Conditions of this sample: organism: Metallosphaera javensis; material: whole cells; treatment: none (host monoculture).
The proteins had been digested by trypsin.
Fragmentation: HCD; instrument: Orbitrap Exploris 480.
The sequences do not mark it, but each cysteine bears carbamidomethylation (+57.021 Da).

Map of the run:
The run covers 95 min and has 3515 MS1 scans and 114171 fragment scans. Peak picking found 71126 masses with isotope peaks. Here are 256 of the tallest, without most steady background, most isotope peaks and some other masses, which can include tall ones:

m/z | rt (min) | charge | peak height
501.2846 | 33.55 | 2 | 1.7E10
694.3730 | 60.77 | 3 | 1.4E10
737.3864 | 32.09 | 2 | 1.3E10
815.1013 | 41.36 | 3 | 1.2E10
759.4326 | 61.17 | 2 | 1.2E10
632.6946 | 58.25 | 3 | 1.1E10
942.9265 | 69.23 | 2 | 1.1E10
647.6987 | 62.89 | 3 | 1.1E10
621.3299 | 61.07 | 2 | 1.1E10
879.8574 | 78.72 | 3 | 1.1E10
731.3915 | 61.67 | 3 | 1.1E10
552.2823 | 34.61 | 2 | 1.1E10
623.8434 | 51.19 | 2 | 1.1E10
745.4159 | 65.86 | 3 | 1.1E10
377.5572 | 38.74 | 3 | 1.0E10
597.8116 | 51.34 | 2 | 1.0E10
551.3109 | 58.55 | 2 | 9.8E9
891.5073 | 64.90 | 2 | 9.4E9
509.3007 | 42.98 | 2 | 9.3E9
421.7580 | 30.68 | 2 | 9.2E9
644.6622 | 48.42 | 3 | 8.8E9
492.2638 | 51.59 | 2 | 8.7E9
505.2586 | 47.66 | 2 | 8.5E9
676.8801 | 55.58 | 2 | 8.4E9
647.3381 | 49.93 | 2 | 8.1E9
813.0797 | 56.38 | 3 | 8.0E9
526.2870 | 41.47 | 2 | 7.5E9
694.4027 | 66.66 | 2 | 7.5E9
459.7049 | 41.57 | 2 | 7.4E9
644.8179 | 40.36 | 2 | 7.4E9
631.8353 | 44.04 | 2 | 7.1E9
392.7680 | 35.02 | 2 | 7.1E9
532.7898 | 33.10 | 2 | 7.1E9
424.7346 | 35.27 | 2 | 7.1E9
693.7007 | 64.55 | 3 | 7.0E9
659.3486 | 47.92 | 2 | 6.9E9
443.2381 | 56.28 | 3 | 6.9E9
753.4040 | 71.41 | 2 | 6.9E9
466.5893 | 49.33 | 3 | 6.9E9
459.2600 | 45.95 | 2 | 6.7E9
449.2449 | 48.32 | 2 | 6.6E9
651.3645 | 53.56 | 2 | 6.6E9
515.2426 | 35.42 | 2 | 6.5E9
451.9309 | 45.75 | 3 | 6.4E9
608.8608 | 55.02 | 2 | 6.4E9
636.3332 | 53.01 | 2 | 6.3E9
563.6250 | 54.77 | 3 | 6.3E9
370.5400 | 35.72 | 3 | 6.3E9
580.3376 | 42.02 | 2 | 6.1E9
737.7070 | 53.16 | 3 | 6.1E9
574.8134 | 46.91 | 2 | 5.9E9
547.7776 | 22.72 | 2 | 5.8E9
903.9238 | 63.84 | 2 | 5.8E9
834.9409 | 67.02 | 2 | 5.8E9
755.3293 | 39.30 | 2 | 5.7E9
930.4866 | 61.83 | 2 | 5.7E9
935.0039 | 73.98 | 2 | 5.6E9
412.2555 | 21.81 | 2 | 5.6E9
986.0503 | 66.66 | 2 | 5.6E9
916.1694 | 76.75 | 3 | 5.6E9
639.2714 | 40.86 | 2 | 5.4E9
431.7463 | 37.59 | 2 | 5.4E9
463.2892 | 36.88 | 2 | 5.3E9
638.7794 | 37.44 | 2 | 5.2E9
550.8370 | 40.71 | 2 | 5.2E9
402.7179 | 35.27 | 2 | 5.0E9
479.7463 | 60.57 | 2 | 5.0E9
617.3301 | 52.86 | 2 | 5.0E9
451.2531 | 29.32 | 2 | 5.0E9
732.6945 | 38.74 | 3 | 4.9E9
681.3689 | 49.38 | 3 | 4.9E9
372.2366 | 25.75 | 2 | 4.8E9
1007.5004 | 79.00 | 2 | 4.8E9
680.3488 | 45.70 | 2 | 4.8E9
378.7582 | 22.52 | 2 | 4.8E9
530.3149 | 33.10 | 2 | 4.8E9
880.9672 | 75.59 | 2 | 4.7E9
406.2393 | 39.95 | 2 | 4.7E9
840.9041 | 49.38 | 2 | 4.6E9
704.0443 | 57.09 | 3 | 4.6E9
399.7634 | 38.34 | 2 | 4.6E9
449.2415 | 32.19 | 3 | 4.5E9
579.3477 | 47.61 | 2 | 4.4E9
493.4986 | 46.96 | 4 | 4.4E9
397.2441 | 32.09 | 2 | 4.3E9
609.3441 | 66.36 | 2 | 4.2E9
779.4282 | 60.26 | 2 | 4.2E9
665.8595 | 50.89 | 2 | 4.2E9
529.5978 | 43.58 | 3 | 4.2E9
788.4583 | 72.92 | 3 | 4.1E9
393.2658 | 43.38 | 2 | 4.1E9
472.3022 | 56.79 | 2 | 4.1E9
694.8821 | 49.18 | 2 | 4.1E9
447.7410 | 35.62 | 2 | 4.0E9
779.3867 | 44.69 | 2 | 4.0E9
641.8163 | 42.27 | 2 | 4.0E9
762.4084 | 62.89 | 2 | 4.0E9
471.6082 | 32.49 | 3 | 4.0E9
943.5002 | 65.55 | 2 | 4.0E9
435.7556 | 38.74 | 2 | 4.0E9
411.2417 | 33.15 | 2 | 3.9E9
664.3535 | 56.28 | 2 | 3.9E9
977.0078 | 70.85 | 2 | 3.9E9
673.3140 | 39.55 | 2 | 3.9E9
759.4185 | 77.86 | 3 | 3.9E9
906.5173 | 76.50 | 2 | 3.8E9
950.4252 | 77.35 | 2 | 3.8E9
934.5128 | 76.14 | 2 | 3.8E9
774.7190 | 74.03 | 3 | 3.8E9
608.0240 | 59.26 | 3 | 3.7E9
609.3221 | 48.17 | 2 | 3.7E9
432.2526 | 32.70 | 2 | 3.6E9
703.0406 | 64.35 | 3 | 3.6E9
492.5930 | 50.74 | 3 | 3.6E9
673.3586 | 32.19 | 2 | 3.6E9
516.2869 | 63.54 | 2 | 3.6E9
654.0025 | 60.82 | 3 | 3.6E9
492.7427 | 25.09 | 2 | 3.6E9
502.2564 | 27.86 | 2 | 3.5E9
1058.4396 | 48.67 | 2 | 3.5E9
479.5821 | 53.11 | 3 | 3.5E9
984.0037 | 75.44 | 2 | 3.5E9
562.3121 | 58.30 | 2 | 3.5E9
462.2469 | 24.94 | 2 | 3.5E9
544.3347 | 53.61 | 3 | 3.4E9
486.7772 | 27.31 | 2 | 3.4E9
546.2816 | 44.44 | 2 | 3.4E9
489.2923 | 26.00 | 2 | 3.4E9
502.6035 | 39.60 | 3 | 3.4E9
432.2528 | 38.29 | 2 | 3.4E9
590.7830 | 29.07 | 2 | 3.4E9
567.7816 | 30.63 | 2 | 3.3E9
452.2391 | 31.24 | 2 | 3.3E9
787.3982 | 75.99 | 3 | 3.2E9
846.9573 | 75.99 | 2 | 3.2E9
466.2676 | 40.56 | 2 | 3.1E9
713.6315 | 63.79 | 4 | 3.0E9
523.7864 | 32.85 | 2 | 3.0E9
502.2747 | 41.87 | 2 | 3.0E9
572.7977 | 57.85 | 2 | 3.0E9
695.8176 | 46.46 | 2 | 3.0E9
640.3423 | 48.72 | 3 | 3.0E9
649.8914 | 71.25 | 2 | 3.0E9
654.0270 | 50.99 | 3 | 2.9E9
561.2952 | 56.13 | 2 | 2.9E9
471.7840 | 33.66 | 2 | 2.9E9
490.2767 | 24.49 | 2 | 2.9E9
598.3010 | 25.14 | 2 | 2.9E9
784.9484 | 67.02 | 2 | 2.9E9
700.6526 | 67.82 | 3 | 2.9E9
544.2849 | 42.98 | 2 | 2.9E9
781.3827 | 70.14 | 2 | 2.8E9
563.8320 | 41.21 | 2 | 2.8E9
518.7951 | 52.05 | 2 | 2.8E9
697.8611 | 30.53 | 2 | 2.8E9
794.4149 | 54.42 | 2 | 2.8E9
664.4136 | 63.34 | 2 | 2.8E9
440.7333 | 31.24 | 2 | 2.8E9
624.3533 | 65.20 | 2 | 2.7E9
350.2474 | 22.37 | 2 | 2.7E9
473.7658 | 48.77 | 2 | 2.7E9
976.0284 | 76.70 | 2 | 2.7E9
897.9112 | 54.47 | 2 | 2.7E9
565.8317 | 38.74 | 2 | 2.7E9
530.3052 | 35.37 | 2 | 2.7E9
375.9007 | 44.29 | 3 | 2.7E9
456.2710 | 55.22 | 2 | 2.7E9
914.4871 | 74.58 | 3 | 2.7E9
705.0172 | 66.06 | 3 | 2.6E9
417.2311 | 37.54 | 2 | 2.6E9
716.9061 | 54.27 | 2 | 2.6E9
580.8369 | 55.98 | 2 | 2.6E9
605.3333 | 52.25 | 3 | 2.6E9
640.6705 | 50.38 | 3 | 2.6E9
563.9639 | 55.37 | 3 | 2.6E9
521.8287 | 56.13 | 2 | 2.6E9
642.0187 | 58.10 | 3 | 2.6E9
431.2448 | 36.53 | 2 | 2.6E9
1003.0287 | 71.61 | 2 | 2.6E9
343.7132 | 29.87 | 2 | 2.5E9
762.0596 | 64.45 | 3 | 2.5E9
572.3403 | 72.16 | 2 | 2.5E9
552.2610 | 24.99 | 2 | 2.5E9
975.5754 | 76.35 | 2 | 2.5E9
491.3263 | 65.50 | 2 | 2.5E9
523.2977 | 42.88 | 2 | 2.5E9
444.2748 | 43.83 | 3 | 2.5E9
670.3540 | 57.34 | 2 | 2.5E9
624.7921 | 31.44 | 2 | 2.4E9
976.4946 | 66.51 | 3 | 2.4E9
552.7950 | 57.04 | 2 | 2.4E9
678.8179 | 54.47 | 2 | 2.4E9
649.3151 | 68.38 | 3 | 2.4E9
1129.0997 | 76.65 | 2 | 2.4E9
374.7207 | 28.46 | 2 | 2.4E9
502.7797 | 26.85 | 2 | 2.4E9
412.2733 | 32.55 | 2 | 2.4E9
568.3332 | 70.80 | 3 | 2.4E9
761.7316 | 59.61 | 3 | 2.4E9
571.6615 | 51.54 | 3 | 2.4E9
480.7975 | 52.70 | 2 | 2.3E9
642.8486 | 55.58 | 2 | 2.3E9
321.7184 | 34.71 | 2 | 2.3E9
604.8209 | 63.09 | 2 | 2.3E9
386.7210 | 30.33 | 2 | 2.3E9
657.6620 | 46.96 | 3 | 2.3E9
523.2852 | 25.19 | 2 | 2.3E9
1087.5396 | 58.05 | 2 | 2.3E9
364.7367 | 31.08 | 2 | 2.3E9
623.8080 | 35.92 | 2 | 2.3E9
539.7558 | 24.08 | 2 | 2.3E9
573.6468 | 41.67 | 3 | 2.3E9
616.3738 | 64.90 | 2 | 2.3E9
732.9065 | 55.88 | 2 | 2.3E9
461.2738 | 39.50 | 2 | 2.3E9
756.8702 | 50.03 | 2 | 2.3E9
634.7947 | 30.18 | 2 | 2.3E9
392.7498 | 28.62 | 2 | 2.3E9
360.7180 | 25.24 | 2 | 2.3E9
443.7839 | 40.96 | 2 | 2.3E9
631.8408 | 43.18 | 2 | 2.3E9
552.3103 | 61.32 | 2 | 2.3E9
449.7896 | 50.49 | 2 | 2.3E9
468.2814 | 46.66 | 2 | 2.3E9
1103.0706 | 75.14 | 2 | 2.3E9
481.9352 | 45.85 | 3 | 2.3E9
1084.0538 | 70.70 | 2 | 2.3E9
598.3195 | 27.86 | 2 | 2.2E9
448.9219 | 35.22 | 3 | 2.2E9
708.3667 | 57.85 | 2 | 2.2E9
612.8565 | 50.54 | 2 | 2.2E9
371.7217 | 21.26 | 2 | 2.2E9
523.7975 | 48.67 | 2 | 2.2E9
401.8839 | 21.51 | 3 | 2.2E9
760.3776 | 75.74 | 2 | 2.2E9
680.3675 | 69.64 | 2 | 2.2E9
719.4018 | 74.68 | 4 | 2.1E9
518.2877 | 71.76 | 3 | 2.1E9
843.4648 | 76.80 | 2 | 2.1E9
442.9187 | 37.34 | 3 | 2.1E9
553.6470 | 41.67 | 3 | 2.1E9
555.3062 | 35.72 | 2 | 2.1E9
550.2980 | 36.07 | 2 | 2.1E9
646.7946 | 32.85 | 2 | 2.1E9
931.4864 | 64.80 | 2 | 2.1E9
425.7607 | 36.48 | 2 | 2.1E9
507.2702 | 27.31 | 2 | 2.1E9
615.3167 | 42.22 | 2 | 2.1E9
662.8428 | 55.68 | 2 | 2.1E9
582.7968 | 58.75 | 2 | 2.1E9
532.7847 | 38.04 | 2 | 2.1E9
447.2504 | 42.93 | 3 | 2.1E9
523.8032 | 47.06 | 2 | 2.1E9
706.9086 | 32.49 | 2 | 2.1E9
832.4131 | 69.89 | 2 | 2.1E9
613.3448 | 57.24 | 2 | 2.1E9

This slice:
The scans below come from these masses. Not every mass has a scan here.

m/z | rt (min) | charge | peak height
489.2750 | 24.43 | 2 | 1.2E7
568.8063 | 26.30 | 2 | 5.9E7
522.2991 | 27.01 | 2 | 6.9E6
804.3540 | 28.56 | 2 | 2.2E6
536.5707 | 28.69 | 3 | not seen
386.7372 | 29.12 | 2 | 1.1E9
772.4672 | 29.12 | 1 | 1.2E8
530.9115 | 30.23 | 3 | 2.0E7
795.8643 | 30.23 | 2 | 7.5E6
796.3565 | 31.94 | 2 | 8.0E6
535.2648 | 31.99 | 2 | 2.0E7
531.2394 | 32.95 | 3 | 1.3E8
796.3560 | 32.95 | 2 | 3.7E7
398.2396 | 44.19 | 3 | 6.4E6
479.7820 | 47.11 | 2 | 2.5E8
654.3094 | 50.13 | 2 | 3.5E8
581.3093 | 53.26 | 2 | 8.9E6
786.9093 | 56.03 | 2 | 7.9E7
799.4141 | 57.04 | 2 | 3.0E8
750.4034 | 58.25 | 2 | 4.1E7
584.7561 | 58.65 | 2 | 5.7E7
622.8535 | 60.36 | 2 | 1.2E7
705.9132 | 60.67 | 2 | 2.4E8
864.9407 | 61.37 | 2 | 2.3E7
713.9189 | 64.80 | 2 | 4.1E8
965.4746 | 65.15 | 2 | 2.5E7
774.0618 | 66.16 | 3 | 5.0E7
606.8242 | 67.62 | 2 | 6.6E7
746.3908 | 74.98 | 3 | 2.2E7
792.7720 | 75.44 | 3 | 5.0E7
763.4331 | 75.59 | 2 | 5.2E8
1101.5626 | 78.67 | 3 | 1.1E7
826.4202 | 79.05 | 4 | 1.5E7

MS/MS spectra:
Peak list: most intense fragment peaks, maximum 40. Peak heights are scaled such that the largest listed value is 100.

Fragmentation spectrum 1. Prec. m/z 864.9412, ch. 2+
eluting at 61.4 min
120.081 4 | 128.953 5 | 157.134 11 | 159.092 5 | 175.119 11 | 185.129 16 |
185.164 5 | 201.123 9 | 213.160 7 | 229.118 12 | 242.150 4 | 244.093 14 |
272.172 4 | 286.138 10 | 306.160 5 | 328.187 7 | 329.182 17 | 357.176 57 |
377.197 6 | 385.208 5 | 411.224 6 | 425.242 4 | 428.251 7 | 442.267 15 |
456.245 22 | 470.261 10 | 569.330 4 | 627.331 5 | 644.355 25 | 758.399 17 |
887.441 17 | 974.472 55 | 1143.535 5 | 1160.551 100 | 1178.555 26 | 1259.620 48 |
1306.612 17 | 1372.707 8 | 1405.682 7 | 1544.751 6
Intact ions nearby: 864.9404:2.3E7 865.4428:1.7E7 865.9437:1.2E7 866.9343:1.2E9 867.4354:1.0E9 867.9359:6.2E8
Peptide: IAGDIVWSENPGLAMR, 99%
Peak labels: 157.134: a2 | 159.092: W immonium | 175.119: y1 | 185.129: b2 | 185.164: int IV-CO | 201.123: int DI-CO | 213.160: int IV | 229.118: int DI | 242.150: b3 | 244.093: int EN | 286.138: int GDI | 306.160: y2 | 328.187: int DIV | 329.182: a4 | 357.176: b4 | 377.197: y3 | 385.208: int GDIV | 442.267: a5 | 470.261: b5 | 569.330: b6 | 627.331: y6-NH3 | 644.355: y6 | 758.399: y7 | 887.441: y8 | 974.472: y9 | 1143.535: y10-NH3 | 1160.551: y10 | 1259.620: y11 | 1372.707: y12 | 1544.751: y14

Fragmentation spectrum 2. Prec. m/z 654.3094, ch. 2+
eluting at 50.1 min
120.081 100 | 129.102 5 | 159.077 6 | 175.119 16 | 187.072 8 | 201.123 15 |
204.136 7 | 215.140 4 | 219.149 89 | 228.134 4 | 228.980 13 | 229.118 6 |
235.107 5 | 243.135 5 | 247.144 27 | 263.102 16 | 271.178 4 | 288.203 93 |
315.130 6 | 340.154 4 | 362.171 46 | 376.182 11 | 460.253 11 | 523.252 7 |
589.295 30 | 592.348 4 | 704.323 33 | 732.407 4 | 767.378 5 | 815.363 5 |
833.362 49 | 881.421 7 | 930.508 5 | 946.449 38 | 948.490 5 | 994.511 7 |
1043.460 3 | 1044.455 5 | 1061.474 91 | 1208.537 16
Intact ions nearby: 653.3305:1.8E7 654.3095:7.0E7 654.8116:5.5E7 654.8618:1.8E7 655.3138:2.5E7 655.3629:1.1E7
Peptide: VFDLEDEGDIR, 99%
Peak labels: 120.081: F immonium | 159.077: int EG-CO | 175.119: y1 | 187.072: int EG | 201.123: int DL-CO | 215.140: int LE-CO | 219.149: a2 | 229.118: int DL | 235.107: int FD-CO | 243.135: int LE | 247.144: b2 | 263.102: int FD | 271.178: y2-NH3 | 288.203: y2 | 362.171: b3 | 460.253: y4 | 589.295: y5 | 704.323: y6 | 833.362: y7 | 946.449: y8 | 1043.460: y9-H2O | 1044.455: y9-NH3 | 1061.474: y9 | 1208.537: y10

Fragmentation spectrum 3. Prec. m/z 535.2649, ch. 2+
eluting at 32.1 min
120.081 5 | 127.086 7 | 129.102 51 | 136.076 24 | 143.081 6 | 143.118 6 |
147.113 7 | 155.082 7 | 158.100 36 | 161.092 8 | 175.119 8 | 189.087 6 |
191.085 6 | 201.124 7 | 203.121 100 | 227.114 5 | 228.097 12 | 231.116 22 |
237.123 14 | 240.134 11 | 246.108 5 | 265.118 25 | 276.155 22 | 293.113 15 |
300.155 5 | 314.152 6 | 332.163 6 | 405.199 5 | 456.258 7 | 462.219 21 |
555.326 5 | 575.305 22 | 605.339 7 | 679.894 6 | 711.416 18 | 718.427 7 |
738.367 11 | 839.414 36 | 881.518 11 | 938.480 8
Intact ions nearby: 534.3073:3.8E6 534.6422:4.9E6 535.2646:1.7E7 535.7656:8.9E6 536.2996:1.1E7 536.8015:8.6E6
Peptide: MVTYLGEKE, 99%
Peak labels: 136.076: Y immonium | 201.124: int VT | 203.121: a2 | 231.116: b2 | 237.123: int TY-CO | 265.118: int TY | 276.155: y2 | 300.155: int LGE | 314.152: b3-H2O | 332.163: b3 | 405.199: y3 | 462.219: y4 | 575.305: y5 | 738.367: y6 | 839.414: y7 | 938.480: y8

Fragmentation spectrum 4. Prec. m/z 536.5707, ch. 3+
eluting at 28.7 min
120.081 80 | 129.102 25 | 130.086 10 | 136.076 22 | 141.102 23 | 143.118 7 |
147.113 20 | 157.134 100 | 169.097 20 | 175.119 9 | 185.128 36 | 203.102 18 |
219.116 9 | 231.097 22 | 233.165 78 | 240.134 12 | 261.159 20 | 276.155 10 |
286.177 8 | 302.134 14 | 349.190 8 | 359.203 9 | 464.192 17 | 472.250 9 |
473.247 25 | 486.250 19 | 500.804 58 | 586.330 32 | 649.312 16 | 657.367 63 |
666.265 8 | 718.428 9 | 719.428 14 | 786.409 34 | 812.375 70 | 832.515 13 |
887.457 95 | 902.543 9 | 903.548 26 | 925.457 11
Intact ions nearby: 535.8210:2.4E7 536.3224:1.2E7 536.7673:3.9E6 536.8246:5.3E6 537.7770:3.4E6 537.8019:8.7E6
Peptide: no confident match

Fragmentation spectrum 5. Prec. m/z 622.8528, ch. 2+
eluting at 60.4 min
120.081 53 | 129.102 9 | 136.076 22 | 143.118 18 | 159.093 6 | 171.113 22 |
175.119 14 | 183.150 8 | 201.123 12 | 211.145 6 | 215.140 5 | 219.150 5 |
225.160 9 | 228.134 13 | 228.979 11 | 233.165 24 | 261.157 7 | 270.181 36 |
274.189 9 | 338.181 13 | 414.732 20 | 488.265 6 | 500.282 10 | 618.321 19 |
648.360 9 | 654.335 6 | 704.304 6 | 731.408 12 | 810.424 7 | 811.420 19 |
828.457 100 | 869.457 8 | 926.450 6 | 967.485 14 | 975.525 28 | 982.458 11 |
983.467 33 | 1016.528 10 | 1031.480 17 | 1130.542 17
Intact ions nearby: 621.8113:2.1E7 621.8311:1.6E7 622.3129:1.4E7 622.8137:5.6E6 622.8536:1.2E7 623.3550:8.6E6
Peptide: GLVFPLSGEGIR, 99%
Peak labels: 120.081: F immonium | 143.118: a2 | 171.113: b2 | 175.119: y1 | 183.150: int PL-CO | 201.123: int LS | 211.145: int PL | 270.181: b3 | 414.732: y8++ | 488.265: y9++ | 618.321: y6 | 731.408: y7 | 828.457: y8 | 975.525: y9

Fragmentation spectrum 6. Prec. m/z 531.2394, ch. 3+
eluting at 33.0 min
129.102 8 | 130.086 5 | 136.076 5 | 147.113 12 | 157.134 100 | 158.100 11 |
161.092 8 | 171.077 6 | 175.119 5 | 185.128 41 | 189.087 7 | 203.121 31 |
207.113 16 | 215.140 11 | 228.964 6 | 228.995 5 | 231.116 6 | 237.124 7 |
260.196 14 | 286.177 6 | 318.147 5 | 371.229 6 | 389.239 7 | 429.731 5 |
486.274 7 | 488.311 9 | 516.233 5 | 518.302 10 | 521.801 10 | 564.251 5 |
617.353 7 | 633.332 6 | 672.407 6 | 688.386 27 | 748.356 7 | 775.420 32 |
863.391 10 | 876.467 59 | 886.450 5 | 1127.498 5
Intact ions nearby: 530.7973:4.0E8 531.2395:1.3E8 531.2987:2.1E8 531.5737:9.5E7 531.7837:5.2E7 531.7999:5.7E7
Peptide: MVSFTYDDN[Deamidated]GKTGR, 95%
Peak labels: 136.076: Y immonium | 175.119: y1 | 203.121: a2 | 231.116: b2 | 318.147: b3 | 518.302: y5 | 564.251: y10++ | 633.332: y6 | 748.356: y7 | 863.391: y8 | 1127.498: y10

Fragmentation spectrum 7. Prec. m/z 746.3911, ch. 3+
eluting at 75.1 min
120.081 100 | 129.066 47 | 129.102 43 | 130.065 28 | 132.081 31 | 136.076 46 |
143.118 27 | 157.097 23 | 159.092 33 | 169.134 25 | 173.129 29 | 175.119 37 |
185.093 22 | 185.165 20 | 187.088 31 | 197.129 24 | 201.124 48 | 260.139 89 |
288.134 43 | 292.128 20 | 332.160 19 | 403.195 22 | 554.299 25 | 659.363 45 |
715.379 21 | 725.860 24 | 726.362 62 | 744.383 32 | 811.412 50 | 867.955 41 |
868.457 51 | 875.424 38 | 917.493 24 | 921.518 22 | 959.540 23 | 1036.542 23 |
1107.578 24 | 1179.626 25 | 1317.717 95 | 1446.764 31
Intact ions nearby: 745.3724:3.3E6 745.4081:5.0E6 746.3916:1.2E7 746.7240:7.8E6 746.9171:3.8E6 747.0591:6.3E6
Peptide: TWGFSLVEPLADLYKNEVR, 90%
Peak labels: 120.081: F immonium | 136.076: Y immonium | 159.092: W immonium | 173.129: int SL-CO | 175.119: y1 | 201.124: int SL | 260.139: a2 | 288.134: b2 | 292.128: int GFS | 554.299: y9++ | 659.363: y11++ | 921.518: y7 | 1036.542: y8 | 1107.578: y9 | 1317.717: y11 | 1446.764: y12

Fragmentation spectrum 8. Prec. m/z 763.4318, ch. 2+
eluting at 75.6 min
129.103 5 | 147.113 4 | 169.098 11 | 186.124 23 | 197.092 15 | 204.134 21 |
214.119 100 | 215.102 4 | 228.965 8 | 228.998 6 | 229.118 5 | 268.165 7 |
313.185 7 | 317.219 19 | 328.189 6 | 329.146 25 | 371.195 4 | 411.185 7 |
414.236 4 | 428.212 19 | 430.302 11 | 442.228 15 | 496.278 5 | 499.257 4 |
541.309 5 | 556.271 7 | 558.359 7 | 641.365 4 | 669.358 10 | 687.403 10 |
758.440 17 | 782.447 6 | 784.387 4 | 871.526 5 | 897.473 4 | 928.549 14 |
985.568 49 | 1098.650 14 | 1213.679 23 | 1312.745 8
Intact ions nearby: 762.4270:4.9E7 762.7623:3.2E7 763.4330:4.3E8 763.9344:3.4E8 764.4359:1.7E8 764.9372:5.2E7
Peptide: no peptide assigned

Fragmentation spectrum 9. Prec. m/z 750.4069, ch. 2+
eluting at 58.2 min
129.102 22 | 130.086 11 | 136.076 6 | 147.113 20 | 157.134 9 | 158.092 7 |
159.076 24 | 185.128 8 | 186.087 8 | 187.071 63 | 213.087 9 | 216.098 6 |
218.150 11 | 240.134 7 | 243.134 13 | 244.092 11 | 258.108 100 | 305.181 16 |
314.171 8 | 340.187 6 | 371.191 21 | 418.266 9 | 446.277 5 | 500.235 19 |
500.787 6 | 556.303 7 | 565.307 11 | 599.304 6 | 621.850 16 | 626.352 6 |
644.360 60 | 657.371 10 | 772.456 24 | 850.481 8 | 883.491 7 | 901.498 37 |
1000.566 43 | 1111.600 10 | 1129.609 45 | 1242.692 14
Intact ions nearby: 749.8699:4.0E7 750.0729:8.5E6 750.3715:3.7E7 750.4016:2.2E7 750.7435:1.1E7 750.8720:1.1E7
Peptide: DAALEVEKPEISAK, 90%
Peak labels: 129.102: y1-H2O | 130.086: y1-NH3 | 147.113: y1 | 157.134: int AL-CO | 159.076: a2 | 185.128: int AL | 187.071: b2 | 218.150: y2 | 243.134: int LE | 258.108: b3 | 305.181: y3 | 314.171: int ALE | 340.187: int PEI | 371.191: b4 | 418.266: y4 | 500.235: b5 | 500.787: y9++ | 556.303: y10-H2O++ | 565.307: y10++ | 599.304: b6 | 621.850: y11++ | 626.352: y6-H2O | 644.360: y6 | 657.371: y12++ | 772.456: y7 | 883.491: y8-H2O | 901.498: y8 | 1000.566: y9 | 1111.600: y10-H2O | 1129.609: y10 | 1242.692: y11

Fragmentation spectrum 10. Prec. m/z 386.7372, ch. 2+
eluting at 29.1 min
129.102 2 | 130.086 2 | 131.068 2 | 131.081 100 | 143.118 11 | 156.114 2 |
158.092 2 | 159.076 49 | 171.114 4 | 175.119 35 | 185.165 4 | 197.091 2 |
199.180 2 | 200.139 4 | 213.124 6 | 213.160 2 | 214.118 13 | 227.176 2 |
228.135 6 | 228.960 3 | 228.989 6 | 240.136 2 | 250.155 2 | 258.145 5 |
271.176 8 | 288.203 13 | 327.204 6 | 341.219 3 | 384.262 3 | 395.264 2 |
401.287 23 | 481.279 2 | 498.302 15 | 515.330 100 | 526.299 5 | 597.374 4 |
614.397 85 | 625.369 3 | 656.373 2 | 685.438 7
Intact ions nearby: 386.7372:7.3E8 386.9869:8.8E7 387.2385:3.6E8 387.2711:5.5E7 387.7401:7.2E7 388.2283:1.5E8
Peptide: SAVNLIR, 95%
Peak labels: 131.081: a2 | 143.118: int AV-CO | 158.092: y1-NH3 | 159.076: b2 | 171.114: int AV | 175.119: y1 | 199.180: int LI-CO | 200.139: int NL-CO | 214.118: int VN | 227.176: int LI | 228.135: int NL | 240.136: b3-H2O | 258.145: b3 | 271.176: y2-NH3 | 288.203: y2 | 327.204: int VNL | 341.219: int NLI | 384.262: y3-NH3 | 401.287: y3 | 498.302: y4-NH3 | 515.330: y4 | 597.374: y5-NH3 | 614.397: y5 | 685.438: y6

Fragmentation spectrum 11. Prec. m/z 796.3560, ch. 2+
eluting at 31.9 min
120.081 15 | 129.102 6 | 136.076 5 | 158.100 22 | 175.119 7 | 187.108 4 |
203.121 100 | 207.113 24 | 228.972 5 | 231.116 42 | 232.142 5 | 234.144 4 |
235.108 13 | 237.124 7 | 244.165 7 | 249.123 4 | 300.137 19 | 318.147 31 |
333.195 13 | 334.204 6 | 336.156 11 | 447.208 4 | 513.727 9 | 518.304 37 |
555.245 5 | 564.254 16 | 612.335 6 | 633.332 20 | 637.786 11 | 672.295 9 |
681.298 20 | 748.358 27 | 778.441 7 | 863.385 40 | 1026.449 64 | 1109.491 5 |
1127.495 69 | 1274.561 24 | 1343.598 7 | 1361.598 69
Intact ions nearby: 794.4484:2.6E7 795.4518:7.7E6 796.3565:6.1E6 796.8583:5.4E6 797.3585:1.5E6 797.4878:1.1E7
Same neutral mass as scan 6, at another charge. Shared peaks include that scan's b3, y1, y5, y6, y7, y8, y10 and y10++.
Peptide: MVSFTYDDN[Deamidated]GKTGR, 99%
Peak labels: 120.081: F immonium | 136.076: Y immonium | 175.119: y1 | 187.108: int VS | 203.121: a2 | 207.113: int SF-CO | 231.116: b2 | 232.142: y2 | 235.108: int SF | 249.123: int FT | 300.137: b3-H2O | 318.147: b3 | 336.156: int SFT | 447.208: b4-H2O | 513.727: y9++ | 518.304: y5 | 555.245: y10-H2O++ | 564.254: y10++ | 633.332: y6 | 637.786: y11++ | 672.295: y12-H2O++ | 681.298: y12++ | 748.358: y7 | 863.385: y8 | 1026.449: y9 | 1109.491: y10-H2O | 1127.495: y10 | 1274.561: y11 | 1343.598: y12-H2O | 1361.598: y12

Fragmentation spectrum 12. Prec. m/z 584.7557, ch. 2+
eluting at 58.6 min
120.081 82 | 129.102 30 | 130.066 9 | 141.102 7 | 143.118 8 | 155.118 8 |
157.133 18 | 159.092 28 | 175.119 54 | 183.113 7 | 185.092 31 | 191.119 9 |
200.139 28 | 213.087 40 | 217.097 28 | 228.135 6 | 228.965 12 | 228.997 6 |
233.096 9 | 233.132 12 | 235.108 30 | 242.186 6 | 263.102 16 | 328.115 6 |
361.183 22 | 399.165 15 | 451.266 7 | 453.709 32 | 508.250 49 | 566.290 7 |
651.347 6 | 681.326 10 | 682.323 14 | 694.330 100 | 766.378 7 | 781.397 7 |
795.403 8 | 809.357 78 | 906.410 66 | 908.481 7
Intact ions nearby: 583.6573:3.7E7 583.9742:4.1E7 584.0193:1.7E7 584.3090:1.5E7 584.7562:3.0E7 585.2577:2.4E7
Peptide: FDPDWFADR, 99%
Peak labels: 120.081: F immonium | 159.092: W immonium | 175.119: y1 | 185.092: int DP-CO | 213.087: int DP | 235.108: a2 | 263.102: b2 | 328.115: int DPD | 361.183: y3 | 399.165: int PDW | 453.709: y7++ | 508.250: y4 | 694.330: y5 | 809.357: y6 | 906.410: y7

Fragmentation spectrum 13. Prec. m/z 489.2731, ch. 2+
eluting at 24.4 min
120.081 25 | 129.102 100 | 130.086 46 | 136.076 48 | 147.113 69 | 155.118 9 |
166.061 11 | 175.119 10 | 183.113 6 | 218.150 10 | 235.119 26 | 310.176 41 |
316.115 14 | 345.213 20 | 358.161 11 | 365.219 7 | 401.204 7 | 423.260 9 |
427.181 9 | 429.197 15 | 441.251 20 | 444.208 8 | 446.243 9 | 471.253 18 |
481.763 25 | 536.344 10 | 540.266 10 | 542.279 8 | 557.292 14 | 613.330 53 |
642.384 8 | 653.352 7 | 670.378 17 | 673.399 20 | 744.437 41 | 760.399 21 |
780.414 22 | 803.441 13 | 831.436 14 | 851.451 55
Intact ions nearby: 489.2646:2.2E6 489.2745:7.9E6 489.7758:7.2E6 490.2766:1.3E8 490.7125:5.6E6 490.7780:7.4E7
Peptide: no reliable match

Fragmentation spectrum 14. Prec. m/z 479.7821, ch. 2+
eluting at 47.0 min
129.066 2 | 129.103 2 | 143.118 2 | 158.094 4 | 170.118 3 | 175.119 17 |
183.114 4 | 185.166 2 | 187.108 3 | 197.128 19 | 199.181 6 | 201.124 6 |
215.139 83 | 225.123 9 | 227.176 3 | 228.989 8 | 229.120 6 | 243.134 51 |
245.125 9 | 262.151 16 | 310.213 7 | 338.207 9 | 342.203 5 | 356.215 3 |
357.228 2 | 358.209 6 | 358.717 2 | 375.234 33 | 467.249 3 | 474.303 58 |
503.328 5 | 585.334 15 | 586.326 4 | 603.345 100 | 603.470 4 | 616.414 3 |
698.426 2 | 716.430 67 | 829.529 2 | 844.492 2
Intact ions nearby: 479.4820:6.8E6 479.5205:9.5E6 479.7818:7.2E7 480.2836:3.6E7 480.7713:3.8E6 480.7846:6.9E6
Peptide: ELIEVLSR, 99%
Peak labels: 158.094: y1-NH3 | 175.119: y1 | 183.114: int LS-H2O | 199.181: int LI-CO | 201.124: int LS | 215.139: a2 | 225.123: b2-H2O | 227.176: int LI | 229.120: int EV | 243.134: b2 | 245.125: y2-NH3 | 262.151: y2 | 338.207: b3-H2O | 342.203: int IEV | 356.215: b3 | 357.228: y3-H2O | 358.209: y3-NH3 | 358.717: y6++ | 375.234: y3 | 467.249: b4-H2O | 474.303: y4 | 585.334: y5-H2O | 603.345: y5 | 698.426: y6-H2O | 716.430: y6

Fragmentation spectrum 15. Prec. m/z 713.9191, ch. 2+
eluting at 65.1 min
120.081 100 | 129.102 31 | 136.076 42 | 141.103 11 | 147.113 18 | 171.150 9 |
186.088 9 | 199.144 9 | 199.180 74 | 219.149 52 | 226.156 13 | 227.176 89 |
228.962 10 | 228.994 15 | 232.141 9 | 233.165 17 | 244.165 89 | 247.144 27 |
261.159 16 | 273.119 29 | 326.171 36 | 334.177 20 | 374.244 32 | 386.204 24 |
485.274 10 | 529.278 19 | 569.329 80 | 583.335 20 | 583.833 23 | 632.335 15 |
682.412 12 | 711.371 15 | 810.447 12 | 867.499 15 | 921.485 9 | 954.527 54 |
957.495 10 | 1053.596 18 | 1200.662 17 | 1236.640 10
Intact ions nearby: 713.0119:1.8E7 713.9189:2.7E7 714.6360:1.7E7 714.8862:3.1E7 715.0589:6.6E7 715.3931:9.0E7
Peptide: ILFVSGQIPLDPK, 99%
Peak labels: 120.081: F immonium | 129.102: y1-H2O | 147.113: y1 | 199.180: a2 | 219.149: int FV-CO | 226.156: y2-H2O | 227.176: b2 | 233.165: int LF-CO | 244.165: y2 | 247.144: int FV | 261.159: int LF | 326.171: int PLD | 334.177: int FVS | 374.244: b3 | 569.329: y5 | 682.412: y6 | 867.499: y8 | 954.527: y9 | 1053.596: y10 | 1200.662: y11
Probably mixed in: AGGSINDTQLIYGIIVDKEVVHPGMPK (4+, m/z 713.63): 186.088: b3 | 273.119: b4 | 386.204: b5 | 529.278: y5 | 1236.640: y11

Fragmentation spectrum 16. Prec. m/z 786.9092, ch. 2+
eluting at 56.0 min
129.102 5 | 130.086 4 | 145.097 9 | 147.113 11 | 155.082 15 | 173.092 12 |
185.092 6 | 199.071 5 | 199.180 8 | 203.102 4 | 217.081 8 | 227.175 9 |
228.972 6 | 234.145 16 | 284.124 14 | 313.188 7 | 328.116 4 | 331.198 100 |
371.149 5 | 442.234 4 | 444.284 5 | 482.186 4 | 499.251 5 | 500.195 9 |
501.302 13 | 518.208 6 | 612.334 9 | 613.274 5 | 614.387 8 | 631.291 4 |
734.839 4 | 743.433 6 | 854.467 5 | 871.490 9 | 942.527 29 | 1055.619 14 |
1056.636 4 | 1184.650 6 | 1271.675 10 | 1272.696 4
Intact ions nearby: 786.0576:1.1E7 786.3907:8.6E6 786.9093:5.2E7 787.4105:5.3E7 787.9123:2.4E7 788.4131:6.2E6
Peptide: no confident match

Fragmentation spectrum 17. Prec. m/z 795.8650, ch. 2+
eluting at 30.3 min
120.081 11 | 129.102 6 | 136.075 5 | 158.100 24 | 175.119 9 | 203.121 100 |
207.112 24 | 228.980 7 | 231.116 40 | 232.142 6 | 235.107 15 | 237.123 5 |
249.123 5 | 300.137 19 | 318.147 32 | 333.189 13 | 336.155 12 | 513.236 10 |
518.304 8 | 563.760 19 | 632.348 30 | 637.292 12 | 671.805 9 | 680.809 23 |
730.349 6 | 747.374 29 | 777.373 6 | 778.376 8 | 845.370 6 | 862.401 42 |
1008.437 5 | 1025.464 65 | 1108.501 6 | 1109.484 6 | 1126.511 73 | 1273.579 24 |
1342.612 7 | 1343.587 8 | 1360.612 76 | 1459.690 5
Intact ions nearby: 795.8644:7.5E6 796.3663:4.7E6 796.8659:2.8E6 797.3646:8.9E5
Relative to scan 6, this peptide measures about 0.98 Da lighter. Shared peaks include that scan's b2, b3, y1 and y5. Moved by the same mass, divided by the ion's charge: that scan's y6 to 632.348, y7 to 747.374, y8 to 862.401, y10 to 1126.511, y10++ to 563.760.
Peptide: MVSFTYDDNGKTGR, 99%
Peak labels: 120.081: F immonium | 136.075: Y immonium | 175.119: y1 | 203.121: a2 | 207.112: int SF-CO | 231.116: b2 | 232.142: y2 | 235.107: int SF | 249.123: int FT | 300.137: b3-H2O | 318.147: b3 | 333.189: y3 | 336.155: int SFT | 513.236: y9++ | 518.304: y5 | 563.760: y10++ | 632.348: y6 | 637.292: y11++ | 671.805: y12-H2O++ | 680.809: y12++ | 730.349: y13++ | 747.374: y7 | 845.370: y8-NH3 | 862.401: y8 | 1008.437: y9-NH3 | 1025.464: y9 | 1108.501: y10-H2O | 1109.484: y10-NH3 | 1126.511: y10 | 1273.579: y11 | 1342.612: y12-H2O | 1343.587: y12-NH3 | 1360.612: y12 | 1459.690: y13

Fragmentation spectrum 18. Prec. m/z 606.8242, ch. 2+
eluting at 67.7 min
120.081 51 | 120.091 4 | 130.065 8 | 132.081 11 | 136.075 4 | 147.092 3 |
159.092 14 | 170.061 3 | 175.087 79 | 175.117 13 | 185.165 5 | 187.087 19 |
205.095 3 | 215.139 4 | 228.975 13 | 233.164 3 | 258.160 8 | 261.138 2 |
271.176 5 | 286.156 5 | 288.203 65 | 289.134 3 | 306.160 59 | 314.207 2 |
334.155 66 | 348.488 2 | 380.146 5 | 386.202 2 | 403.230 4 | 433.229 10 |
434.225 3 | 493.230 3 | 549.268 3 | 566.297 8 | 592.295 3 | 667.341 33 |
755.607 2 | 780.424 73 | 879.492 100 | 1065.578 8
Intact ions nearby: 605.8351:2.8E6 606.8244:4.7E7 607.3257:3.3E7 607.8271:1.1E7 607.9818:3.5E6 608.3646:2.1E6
Peptide: FWVITYDLR, 99%
Peak labels: 120.081: F immonium | 136.075: Y immonium | 159.092: W immonium | 175.117: y1 | 215.139: int IT | 258.160: int WV-CO | 271.176: y2-NH3 | 286.156: int WV | 288.203: y2 | 306.160: a2 | 314.207: int VIT | 334.155: b2 | 380.146: int TYD | 386.202: y3-NH3 | 403.230: y3 | 433.229: b3 | 493.230: int ITYD | 549.268: y4-NH3 | 566.297: y4 | 667.341: y5 | 780.424: y6 | 879.492: y7 | 1065.578: y8

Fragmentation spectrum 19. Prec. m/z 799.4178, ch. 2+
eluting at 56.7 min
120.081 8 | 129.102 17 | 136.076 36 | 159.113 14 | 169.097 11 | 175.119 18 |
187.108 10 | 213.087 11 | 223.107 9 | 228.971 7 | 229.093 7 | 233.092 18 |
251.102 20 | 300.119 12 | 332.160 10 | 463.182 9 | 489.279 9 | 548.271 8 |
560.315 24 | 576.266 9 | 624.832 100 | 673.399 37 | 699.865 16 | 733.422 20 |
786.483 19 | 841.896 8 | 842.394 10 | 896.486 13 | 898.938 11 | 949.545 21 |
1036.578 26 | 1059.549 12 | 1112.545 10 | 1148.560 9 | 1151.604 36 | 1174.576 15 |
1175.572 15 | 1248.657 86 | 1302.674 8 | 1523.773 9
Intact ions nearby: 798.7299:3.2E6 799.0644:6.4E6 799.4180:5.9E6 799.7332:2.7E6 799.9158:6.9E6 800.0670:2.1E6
Peptide: YSVPDSYIIASGGIR, 99%
Peak labels: 136.076: Y immonium | 159.113: int SV-CO | 169.097: int SV-H2O | 175.119: y1 | 187.108: int SV | 213.087: int PD | 223.107: a2 | 233.092: b2-H2O | 251.102: b2 | 300.119: int PDS | 332.160: b3-H2O | 463.182: int PDSY | 489.279: y5 | 560.315: y6 | 576.266: int PDSYI | 624.832: y12++ | 673.399: y7 | 786.483: y8 | 949.545: y9 | 1036.578: y10 | 1151.604: y11 | 1248.657: y12

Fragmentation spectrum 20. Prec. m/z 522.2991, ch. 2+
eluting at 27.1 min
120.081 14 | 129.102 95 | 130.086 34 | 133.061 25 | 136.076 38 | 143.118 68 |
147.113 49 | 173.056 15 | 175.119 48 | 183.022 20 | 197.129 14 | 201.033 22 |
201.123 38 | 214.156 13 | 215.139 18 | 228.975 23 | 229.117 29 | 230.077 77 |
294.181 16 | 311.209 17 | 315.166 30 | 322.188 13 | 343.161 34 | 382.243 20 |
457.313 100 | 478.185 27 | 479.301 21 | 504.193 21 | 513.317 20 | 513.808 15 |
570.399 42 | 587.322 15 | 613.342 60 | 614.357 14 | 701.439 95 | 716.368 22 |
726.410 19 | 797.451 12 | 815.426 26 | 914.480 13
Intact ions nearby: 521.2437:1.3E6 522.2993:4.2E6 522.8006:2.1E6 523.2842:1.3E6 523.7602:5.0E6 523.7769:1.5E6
Peptide: DGGIMLPAK[Methyl]K, 85%
Peak labels: 129.102: y1-H2O | 130.086: y1-NH3 | 147.113: y1 | 173.056: b2 | 230.077: b3 | 311.209: int PAK[Methyl] | 315.166: a4 | 343.161: b4 | 457.313: y4 | 570.399: y5 | 701.439: y6

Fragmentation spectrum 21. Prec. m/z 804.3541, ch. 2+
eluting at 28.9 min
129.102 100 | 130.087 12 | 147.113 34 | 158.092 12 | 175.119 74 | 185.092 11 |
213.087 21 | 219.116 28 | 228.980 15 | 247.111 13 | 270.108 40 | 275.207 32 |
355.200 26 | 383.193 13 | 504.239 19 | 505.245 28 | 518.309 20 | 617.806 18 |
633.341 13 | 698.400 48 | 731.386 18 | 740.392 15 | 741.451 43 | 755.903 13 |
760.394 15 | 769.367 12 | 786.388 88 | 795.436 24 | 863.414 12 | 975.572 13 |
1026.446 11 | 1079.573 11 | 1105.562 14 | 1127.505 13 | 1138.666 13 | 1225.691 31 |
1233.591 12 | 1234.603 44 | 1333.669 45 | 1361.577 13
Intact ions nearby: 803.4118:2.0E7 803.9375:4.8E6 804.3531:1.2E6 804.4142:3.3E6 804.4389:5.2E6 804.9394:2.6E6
Compared with scan 11, the neutral mass is about 16.00 Da heavier. The peaks in common include scan 11's y1, y5, y6, y9, y10 and y12. Shifted by that mass: scan 11's b2 to 247.111.
Peptide: M[Oxidation]VSFTYDDN[Deamidated]GKTGR, 80%
Peak labels: 158.092: y1-NH3 | 175.119: y1 | 219.116: a2 | 247.111: b2 | 518.309: y5 | 633.341: y6 | 1026.446: y9 | 1127.505: y10 | 1361.577: y12

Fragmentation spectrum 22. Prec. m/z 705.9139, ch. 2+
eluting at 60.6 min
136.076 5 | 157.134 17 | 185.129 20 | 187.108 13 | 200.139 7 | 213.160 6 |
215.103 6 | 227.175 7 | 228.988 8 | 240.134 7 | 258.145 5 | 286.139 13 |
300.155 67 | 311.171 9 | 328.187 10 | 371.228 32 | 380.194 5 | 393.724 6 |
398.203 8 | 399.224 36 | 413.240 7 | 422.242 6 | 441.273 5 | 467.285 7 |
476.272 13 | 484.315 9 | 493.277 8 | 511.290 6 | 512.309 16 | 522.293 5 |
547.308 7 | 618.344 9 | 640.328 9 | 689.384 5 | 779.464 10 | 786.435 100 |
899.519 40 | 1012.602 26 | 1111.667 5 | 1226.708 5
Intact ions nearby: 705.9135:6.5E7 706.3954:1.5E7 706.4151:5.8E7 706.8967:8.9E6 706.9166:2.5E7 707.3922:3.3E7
Peptide: LADVILPAAASLEK, 99%
Peak labels: 157.134: a2 | 185.129: b2 | 187.108: int DV-CO | 213.160: int VI | 215.103: int DV | 227.175: int IL | 240.134: int PAA | 258.145: y2-H2O | 286.139: int ADV | 300.155: b3 | 311.171: int PAAA | 328.187: int DVI | 371.228: y3-H2O | 393.724: y8++ | 398.203: int PAAAS | 399.224: b4 | 441.273: int DVIL | 476.272: y4 | 484.315: a5 | 511.290: int PAAASL | 512.309: b5 | 547.308: y5 | 618.344: y6 | 689.384: y7 | 786.435: y8 | 899.519: y9 | 1012.602: y10 | 1111.667: y11 | 1226.708: y12

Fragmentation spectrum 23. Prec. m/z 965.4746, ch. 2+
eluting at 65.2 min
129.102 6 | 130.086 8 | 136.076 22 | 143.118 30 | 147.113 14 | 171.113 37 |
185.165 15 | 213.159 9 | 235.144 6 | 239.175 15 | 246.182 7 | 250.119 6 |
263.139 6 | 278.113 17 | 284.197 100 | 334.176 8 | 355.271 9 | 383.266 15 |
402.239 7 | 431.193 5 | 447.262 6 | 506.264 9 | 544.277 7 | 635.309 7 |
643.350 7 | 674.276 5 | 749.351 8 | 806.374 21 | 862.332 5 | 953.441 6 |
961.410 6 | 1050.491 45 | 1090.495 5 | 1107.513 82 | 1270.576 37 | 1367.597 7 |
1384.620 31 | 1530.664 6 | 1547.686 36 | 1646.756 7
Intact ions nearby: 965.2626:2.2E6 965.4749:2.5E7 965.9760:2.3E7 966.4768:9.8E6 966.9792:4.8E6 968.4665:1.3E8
Peptide: GILVYNYGPFGNEEMVK, 99%
Peak labels: 129.102: y1-H2O | 130.086: y1-NH3 | 136.076: Y immonium | 143.118: a2 | 147.113: y1 | 171.113: b2 | 185.165: int LV-CO | 213.159: int LV | 235.144: int VY-CO | 246.182: y2 | 250.119: int YN-CO | 263.139: int VY | 278.113: int YN | 284.197: b3 | 355.271: a4 | 383.266: b4 | 506.264: y4 | 635.309: y5 | 643.350: b6-NH3 | 674.276: int PFGNEE | 749.351: y6 | 806.374: y7 | 953.441: y8 | 1050.491: y9 | 1090.495: y10-NH3 | 1107.513: y10 | 1270.576: y11 | 1367.597: y12-NH3 | 1384.620: y12 | 1530.664: y13-NH3 | 1547.686: y13 | 1646.756: y14

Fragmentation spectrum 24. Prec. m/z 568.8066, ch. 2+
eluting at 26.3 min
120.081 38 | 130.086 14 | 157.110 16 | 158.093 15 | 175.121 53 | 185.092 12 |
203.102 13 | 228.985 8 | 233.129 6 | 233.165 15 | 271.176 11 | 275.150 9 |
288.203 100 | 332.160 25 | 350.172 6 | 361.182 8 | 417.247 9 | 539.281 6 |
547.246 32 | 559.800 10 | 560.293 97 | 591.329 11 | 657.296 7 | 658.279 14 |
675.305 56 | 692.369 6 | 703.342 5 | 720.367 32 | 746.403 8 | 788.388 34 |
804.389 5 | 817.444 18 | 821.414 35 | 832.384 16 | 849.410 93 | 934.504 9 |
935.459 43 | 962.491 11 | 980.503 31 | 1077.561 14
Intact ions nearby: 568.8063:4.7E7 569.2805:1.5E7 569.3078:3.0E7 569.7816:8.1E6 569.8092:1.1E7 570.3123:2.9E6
Peptide: RYASIEEIR, 99%
Peak labels: 157.110: y1-H2O | 158.093: y1-NH3 | 175.121: y1 | 271.176: y2-NH3 | 288.203: y2 | 417.247: y3 | 559.800: precursor-H2O++ | 560.293: precursor-NH3++ | 591.329: b5 | 692.369: a6 | 703.342: b6-NH3 | 720.367: b6 | 746.403: y6 | 817.444: y7 | 821.414: a7 | 832.384: b7-NH3 | 849.410: b7 | 934.504: a8 | 962.491: b8 | 980.503: y8

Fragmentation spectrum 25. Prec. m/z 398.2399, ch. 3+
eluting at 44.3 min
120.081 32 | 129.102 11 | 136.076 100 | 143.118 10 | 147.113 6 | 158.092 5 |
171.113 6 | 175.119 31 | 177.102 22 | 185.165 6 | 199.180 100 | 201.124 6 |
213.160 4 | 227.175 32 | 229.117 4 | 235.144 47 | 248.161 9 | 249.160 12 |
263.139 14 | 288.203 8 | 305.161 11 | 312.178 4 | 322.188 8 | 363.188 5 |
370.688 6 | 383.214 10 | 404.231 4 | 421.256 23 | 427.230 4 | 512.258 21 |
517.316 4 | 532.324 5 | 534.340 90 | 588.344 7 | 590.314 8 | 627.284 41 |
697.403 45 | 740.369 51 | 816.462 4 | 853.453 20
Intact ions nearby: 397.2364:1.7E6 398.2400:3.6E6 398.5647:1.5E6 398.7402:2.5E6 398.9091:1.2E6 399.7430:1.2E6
Peptide: LLIIIDEAHR, 99%
Peak labels: 158.092: y1-NH3 | 175.119: y1 | 199.180: a2 | 227.175: b2 | 312.178: y2 | 370.688: y6++ | 383.214: y3 | 427.230: y7++ | 512.258: y4 | 627.284: y5 | 740.369: y6 | 853.453: y7

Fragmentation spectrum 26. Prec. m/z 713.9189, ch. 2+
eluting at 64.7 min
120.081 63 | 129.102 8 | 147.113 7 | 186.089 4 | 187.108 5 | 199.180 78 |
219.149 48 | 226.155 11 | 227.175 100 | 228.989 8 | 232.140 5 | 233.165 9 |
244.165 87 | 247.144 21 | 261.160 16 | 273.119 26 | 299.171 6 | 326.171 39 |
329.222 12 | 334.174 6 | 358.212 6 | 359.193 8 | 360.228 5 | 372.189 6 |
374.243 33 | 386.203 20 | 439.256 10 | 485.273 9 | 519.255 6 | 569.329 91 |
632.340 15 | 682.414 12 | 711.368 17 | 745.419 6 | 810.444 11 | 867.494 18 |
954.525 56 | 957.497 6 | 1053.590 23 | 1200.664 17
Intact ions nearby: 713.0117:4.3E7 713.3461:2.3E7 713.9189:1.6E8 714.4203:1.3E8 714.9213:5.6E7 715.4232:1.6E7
Same precursor as scan 15 and at about the same time. Recurring here: that scan's y1, y2, y5, y6, y8, y9, y10 and y11.
Peptide: ILFVSGQIPLDPK, 99%
Peak labels: 120.081: F immonium | 129.102: y1-H2O | 147.113: y1 | 186.089: int GQ | 187.108: int VS | 199.180: a2 | 219.149: int FV-CO | 226.155: y2-H2O | 227.175: b2 | 233.165: int LF-CO | 244.165: y2 | 247.144: int FV | 261.160: int LF | 273.119: int SGQ | 299.171: int GQI | 326.171: int PLD | 334.174: int FVS | 359.193: y3 | 360.228: int LFV | 372.189: int VSGQ | 374.243: b3 | 386.203: int SGQI | 439.256: int IPLD | 569.329: y5 | 682.414: y6 | 745.419: b7 | 867.494: y8 | 954.525: y9 | 1053.590: y10 | 1200.664: y11

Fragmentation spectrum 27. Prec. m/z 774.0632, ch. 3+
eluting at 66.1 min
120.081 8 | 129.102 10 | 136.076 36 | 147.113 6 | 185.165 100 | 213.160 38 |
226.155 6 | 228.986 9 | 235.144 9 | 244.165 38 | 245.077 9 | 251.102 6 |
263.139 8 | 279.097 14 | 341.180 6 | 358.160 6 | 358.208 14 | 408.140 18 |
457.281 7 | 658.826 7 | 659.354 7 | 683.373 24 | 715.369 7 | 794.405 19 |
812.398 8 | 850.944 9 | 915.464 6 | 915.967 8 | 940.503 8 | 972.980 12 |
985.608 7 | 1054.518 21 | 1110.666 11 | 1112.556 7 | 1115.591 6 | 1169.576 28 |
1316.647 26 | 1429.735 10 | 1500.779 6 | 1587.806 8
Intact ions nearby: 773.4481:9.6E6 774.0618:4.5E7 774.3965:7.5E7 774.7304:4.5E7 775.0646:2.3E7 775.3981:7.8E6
Peptide: IVYDELSALFGGDKEPEVNPK, 99%
Peak labels: 120.081: F immonium | 129.102: y1-H2O | 136.076: Y immonium | 147.113: y1 | 185.165: a2 | 213.160: b2 | 226.155: y2-H2O | 235.144: int VY-CO | 244.165: y2 | 245.077: int DE | 251.102: int YD-CO | 263.139: int VY | 279.097: int YD | 341.180: y3-NH3 | 358.160: int DEL | 358.208: y3 | 408.140: int YDE | 457.281: y4 | 658.826: y12++ | 683.373: y6 | 715.369: y13++ | 794.405: y15++ | 850.944: y16++ | 915.464: y17++ | 915.967: y17++ isotope | 940.503: y8 | 972.980: y18++ | 1054.518: y19++ | 1112.556: y10 | 1169.576: y11 | 1316.647: y12 | 1429.735: y13 | 1500.779: y14 | 1587.806: y15

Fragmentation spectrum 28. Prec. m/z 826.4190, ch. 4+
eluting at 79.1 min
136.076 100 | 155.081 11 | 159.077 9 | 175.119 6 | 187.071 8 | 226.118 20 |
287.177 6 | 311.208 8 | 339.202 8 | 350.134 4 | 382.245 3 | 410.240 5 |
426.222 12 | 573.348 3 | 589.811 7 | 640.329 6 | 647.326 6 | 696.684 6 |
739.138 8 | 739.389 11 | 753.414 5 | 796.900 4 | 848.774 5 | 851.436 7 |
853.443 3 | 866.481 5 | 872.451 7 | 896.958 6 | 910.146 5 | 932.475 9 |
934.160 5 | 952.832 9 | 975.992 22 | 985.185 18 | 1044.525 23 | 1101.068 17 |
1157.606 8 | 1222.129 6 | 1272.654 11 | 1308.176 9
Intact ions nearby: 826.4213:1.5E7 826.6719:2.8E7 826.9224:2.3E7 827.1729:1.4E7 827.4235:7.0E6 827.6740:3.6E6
Peptide: DAYPGALATEILHSASLALDDIVDYDEIRR, 99%
Peak labels: 136.076: Y immonium | 155.081: int PG | 159.077: a2 | 175.119: y1 | 187.071: b2 | 226.118: int PGA | 287.177: y4++ | 339.202: int PGAL | 350.134: b3 | 410.240: int PGALA | 426.222: y6++ | 573.348: y4 | 589.811: y9++ | 647.326: y10++ | 696.684: y18+++ | 739.138: y27++++ | 739.389: y27++++ isotope | 796.900: y13++ | 848.774: y22+++ | 851.436: y6 | 853.443: y14++ | 872.451: y23+++ | 896.958: y15++ | 910.146: y24+++ | 932.475: y16++ | 952.832: y26+++ | 975.992: y17++ | 985.185: y27+++ | 1044.525: y18++ | 1101.068: y19++ | 1157.606: y20++ | 1222.129: y21++ | 1272.654: y22++ | 1308.176: y23++

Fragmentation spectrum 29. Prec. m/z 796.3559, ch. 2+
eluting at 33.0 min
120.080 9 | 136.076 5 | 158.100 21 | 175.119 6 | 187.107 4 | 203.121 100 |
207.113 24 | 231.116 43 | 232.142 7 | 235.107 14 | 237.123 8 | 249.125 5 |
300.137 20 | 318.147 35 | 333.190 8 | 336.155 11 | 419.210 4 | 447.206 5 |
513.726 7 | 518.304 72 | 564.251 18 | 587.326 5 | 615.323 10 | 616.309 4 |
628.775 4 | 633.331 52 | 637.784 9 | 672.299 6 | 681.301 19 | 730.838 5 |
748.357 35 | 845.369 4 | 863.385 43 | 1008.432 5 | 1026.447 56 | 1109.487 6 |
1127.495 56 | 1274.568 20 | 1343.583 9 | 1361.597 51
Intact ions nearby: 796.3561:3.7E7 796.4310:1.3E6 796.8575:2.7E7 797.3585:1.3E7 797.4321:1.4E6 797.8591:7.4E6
Same precursor as scan 11. The peaks in common include that scan's y9, y9++, y10, y10++, y11, y11++, y12 and y12++.
Peptide: MVSFTYDDN[Deamidated]GKTGR, 99%
Peak labels: 120.080: F immonium | 136.076: Y immonium | 175.119: y1 | 187.107: int VS | 203.121: a2 | 207.113: int SF-CO | 231.116: b2 | 232.142: y2 | 235.107: int SF | 249.125: int FT | 300.137: b3-H2O | 318.147: b3 | 333.190: y3 | 336.155: int SFT | 447.206: b4-H2O | 513.726: y9++ | 518.304: y5 | 564.251: y10++ | 615.323: y6-H2O | 616.309: y6-NH3 | 628.775: y11-H2O++ | 633.331: y6 | 637.784: y11++ | 672.299: y12-H2O++ | 681.301: y12++ | 730.838: y13++ | 748.357: y7 | 845.369: y8-H2O | 863.385: y8 | 1008.432: y9-H2O | 1026.447: y9 | 1109.487: y10-H2O | 1127.495: y10 | 1274.568: y11 | 1343.583: y12-H2O | 1361.597: y12

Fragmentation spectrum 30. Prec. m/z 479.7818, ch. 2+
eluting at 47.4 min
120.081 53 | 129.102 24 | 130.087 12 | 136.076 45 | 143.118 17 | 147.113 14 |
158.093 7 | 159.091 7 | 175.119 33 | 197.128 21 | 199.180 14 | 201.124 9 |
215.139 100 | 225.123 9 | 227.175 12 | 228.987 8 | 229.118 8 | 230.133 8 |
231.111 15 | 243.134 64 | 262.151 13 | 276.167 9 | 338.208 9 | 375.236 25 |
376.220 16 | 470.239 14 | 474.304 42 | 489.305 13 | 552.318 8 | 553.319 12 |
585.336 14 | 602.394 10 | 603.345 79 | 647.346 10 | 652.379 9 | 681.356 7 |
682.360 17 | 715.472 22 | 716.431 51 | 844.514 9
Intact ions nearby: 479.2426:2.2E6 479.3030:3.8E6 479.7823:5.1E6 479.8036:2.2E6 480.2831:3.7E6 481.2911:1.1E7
Same precursor as scan 14 and at about the same time. Shared peaks include that scan's b2, y1, y2, y3, y4, y5 and y6.
Peptide: ELIEVLSR, 99%
Peak labels: 158.093: y1-NH3 | 175.119: y1 | 199.180: int LI-CO | 201.124: int LS | 215.139: a2 | 225.123: b2-H2O | 227.175: int LI | 229.118: int EV | 243.134: b2 | 262.151: y2 | 338.208: b3-H2O | 375.236: y3 | 474.304: y4 | 585.336: y5-H2O | 603.345: y5 | 716.431: y6
Probably mixed in: LELLLTQK (2+, m/z 479.30): 147.113: y1 | 376.220: y3 | 489.305: y4 | 715.472: y6 | 844.514: y7

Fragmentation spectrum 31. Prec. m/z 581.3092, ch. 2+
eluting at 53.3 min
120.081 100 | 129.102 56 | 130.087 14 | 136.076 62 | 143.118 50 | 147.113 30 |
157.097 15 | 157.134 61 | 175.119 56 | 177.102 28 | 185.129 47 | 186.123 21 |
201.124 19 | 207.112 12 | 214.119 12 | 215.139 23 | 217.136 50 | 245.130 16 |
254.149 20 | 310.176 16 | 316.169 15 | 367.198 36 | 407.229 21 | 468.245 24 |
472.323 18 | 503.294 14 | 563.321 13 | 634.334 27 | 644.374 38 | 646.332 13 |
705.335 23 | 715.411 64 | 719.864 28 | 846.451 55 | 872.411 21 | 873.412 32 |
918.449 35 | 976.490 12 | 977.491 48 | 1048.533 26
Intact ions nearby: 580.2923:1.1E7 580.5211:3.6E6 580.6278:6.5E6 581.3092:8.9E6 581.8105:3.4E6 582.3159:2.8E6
Peptide: IAMMAGDLALR, 99%
Peak labels: 157.134: a2 | 175.119: y1 | 185.129: b2 | 316.169: b3 | 472.323: y4 | 644.374: y6 | 715.411: y7 | 846.451: y8 | 977.491: y9 | 1048.533: y10

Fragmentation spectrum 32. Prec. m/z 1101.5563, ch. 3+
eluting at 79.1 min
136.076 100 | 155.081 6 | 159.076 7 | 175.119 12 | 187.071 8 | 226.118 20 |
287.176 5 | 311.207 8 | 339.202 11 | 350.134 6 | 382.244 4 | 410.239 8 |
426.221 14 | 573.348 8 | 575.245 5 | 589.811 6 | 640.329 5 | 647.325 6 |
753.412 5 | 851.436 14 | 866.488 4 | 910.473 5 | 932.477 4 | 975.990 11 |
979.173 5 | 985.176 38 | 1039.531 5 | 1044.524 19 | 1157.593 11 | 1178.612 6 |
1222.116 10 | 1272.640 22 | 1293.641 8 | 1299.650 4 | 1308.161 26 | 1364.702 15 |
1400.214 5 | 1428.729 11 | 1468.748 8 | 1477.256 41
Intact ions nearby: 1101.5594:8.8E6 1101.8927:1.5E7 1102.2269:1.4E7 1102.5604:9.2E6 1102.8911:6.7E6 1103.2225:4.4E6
The same neutral mass as scan 28, in a different charge state and at about the same time. Recurring here: that scan's y10++, y16++, y17++, y18++, y20++, y21++, y22++ and y27+++.
Peptide: DAYPGALATEILHSASLALDDIVDYDEIRR, 99%
Peak labels: 136.076: Y immonium | 155.081: int PG | 159.076: a2 | 175.119: y1 | 187.071: b2 | 226.118: int PGA | 287.176: y4++ | 339.202: int PGAL | 350.134: b3 | 410.239: int PGALA | 426.221: y6++ | 573.348: y4 | 575.245: b6 | 589.811: y9++ | 647.325: y10++ | 851.436: y6 | 932.477: y16++ | 975.990: y17++ | 985.176: y27+++ | 1039.531: y28+++ | 1044.524: y18++ | 1157.593: y20++ | 1178.612: y9 | 1222.116: y21++ | 1272.640: y22++ | 1293.641: y10 | 1299.650: y23-NH3++ | 1364.702: y24++ | 1400.214: y25++ | 1428.729: y26++ | 1468.748: y27-NH3++ | 1477.256: y27++

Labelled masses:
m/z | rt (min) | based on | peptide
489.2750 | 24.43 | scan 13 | unknown
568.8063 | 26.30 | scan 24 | RYASIEEIR
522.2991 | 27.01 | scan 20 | DGGIMLPAK[Methyl]K
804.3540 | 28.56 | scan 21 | M[Oxidation]VSFTYDDN[Deamidated]GKTGR (uncertain)
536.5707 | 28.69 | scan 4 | unknown
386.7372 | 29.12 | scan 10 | SAVNLIR
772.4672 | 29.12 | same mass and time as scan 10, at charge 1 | SAVNLIR
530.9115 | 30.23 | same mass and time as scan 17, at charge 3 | MVSFTYDDNGKTGR
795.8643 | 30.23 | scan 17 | MVSFTYDDNGKTGR
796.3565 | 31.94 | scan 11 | MVSFTYDDN[Deamidated]GKTGR
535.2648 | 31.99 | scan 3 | MVTYLGEKE
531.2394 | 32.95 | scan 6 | MVSFTYDDN[Deamidated]GKTGR
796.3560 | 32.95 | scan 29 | MVSFTYDDN[Deamidated]GKTGR
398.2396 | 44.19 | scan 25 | LLIIIDEAHR
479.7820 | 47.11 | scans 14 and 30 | ELIEVLSR
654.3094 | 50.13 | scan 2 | VFDLEDEGDIR
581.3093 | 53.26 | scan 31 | IAMMAGDLALR
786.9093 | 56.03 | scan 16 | unknown
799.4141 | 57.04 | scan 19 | YSVPDSYIIASGGIR
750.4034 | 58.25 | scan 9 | DAALEVEKPEISAK
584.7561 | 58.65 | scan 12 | FDPDWFADR
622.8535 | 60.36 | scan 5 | GLVFPLSGEGIR
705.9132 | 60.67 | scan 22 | LADVILPAAASLEK
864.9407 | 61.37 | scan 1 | IAGDIVWSENPGLAMR
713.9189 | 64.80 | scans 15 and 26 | ILFVSGQIPLDPK
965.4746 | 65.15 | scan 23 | GILVYNYGPFGNEEMVK
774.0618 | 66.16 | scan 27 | IVYDELSALFGGDKEPEVNPK
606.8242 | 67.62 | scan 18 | FWVITYDLR
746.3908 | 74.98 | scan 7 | TWGFSLVEPLADLYKNEVR
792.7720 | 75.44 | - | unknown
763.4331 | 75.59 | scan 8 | unknown
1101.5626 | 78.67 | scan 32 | DAYPGALATEILHSASLALDDIVDYDEIRR
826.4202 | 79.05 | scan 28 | DAYPGALATEILHSASLALDDIVDYDEIRR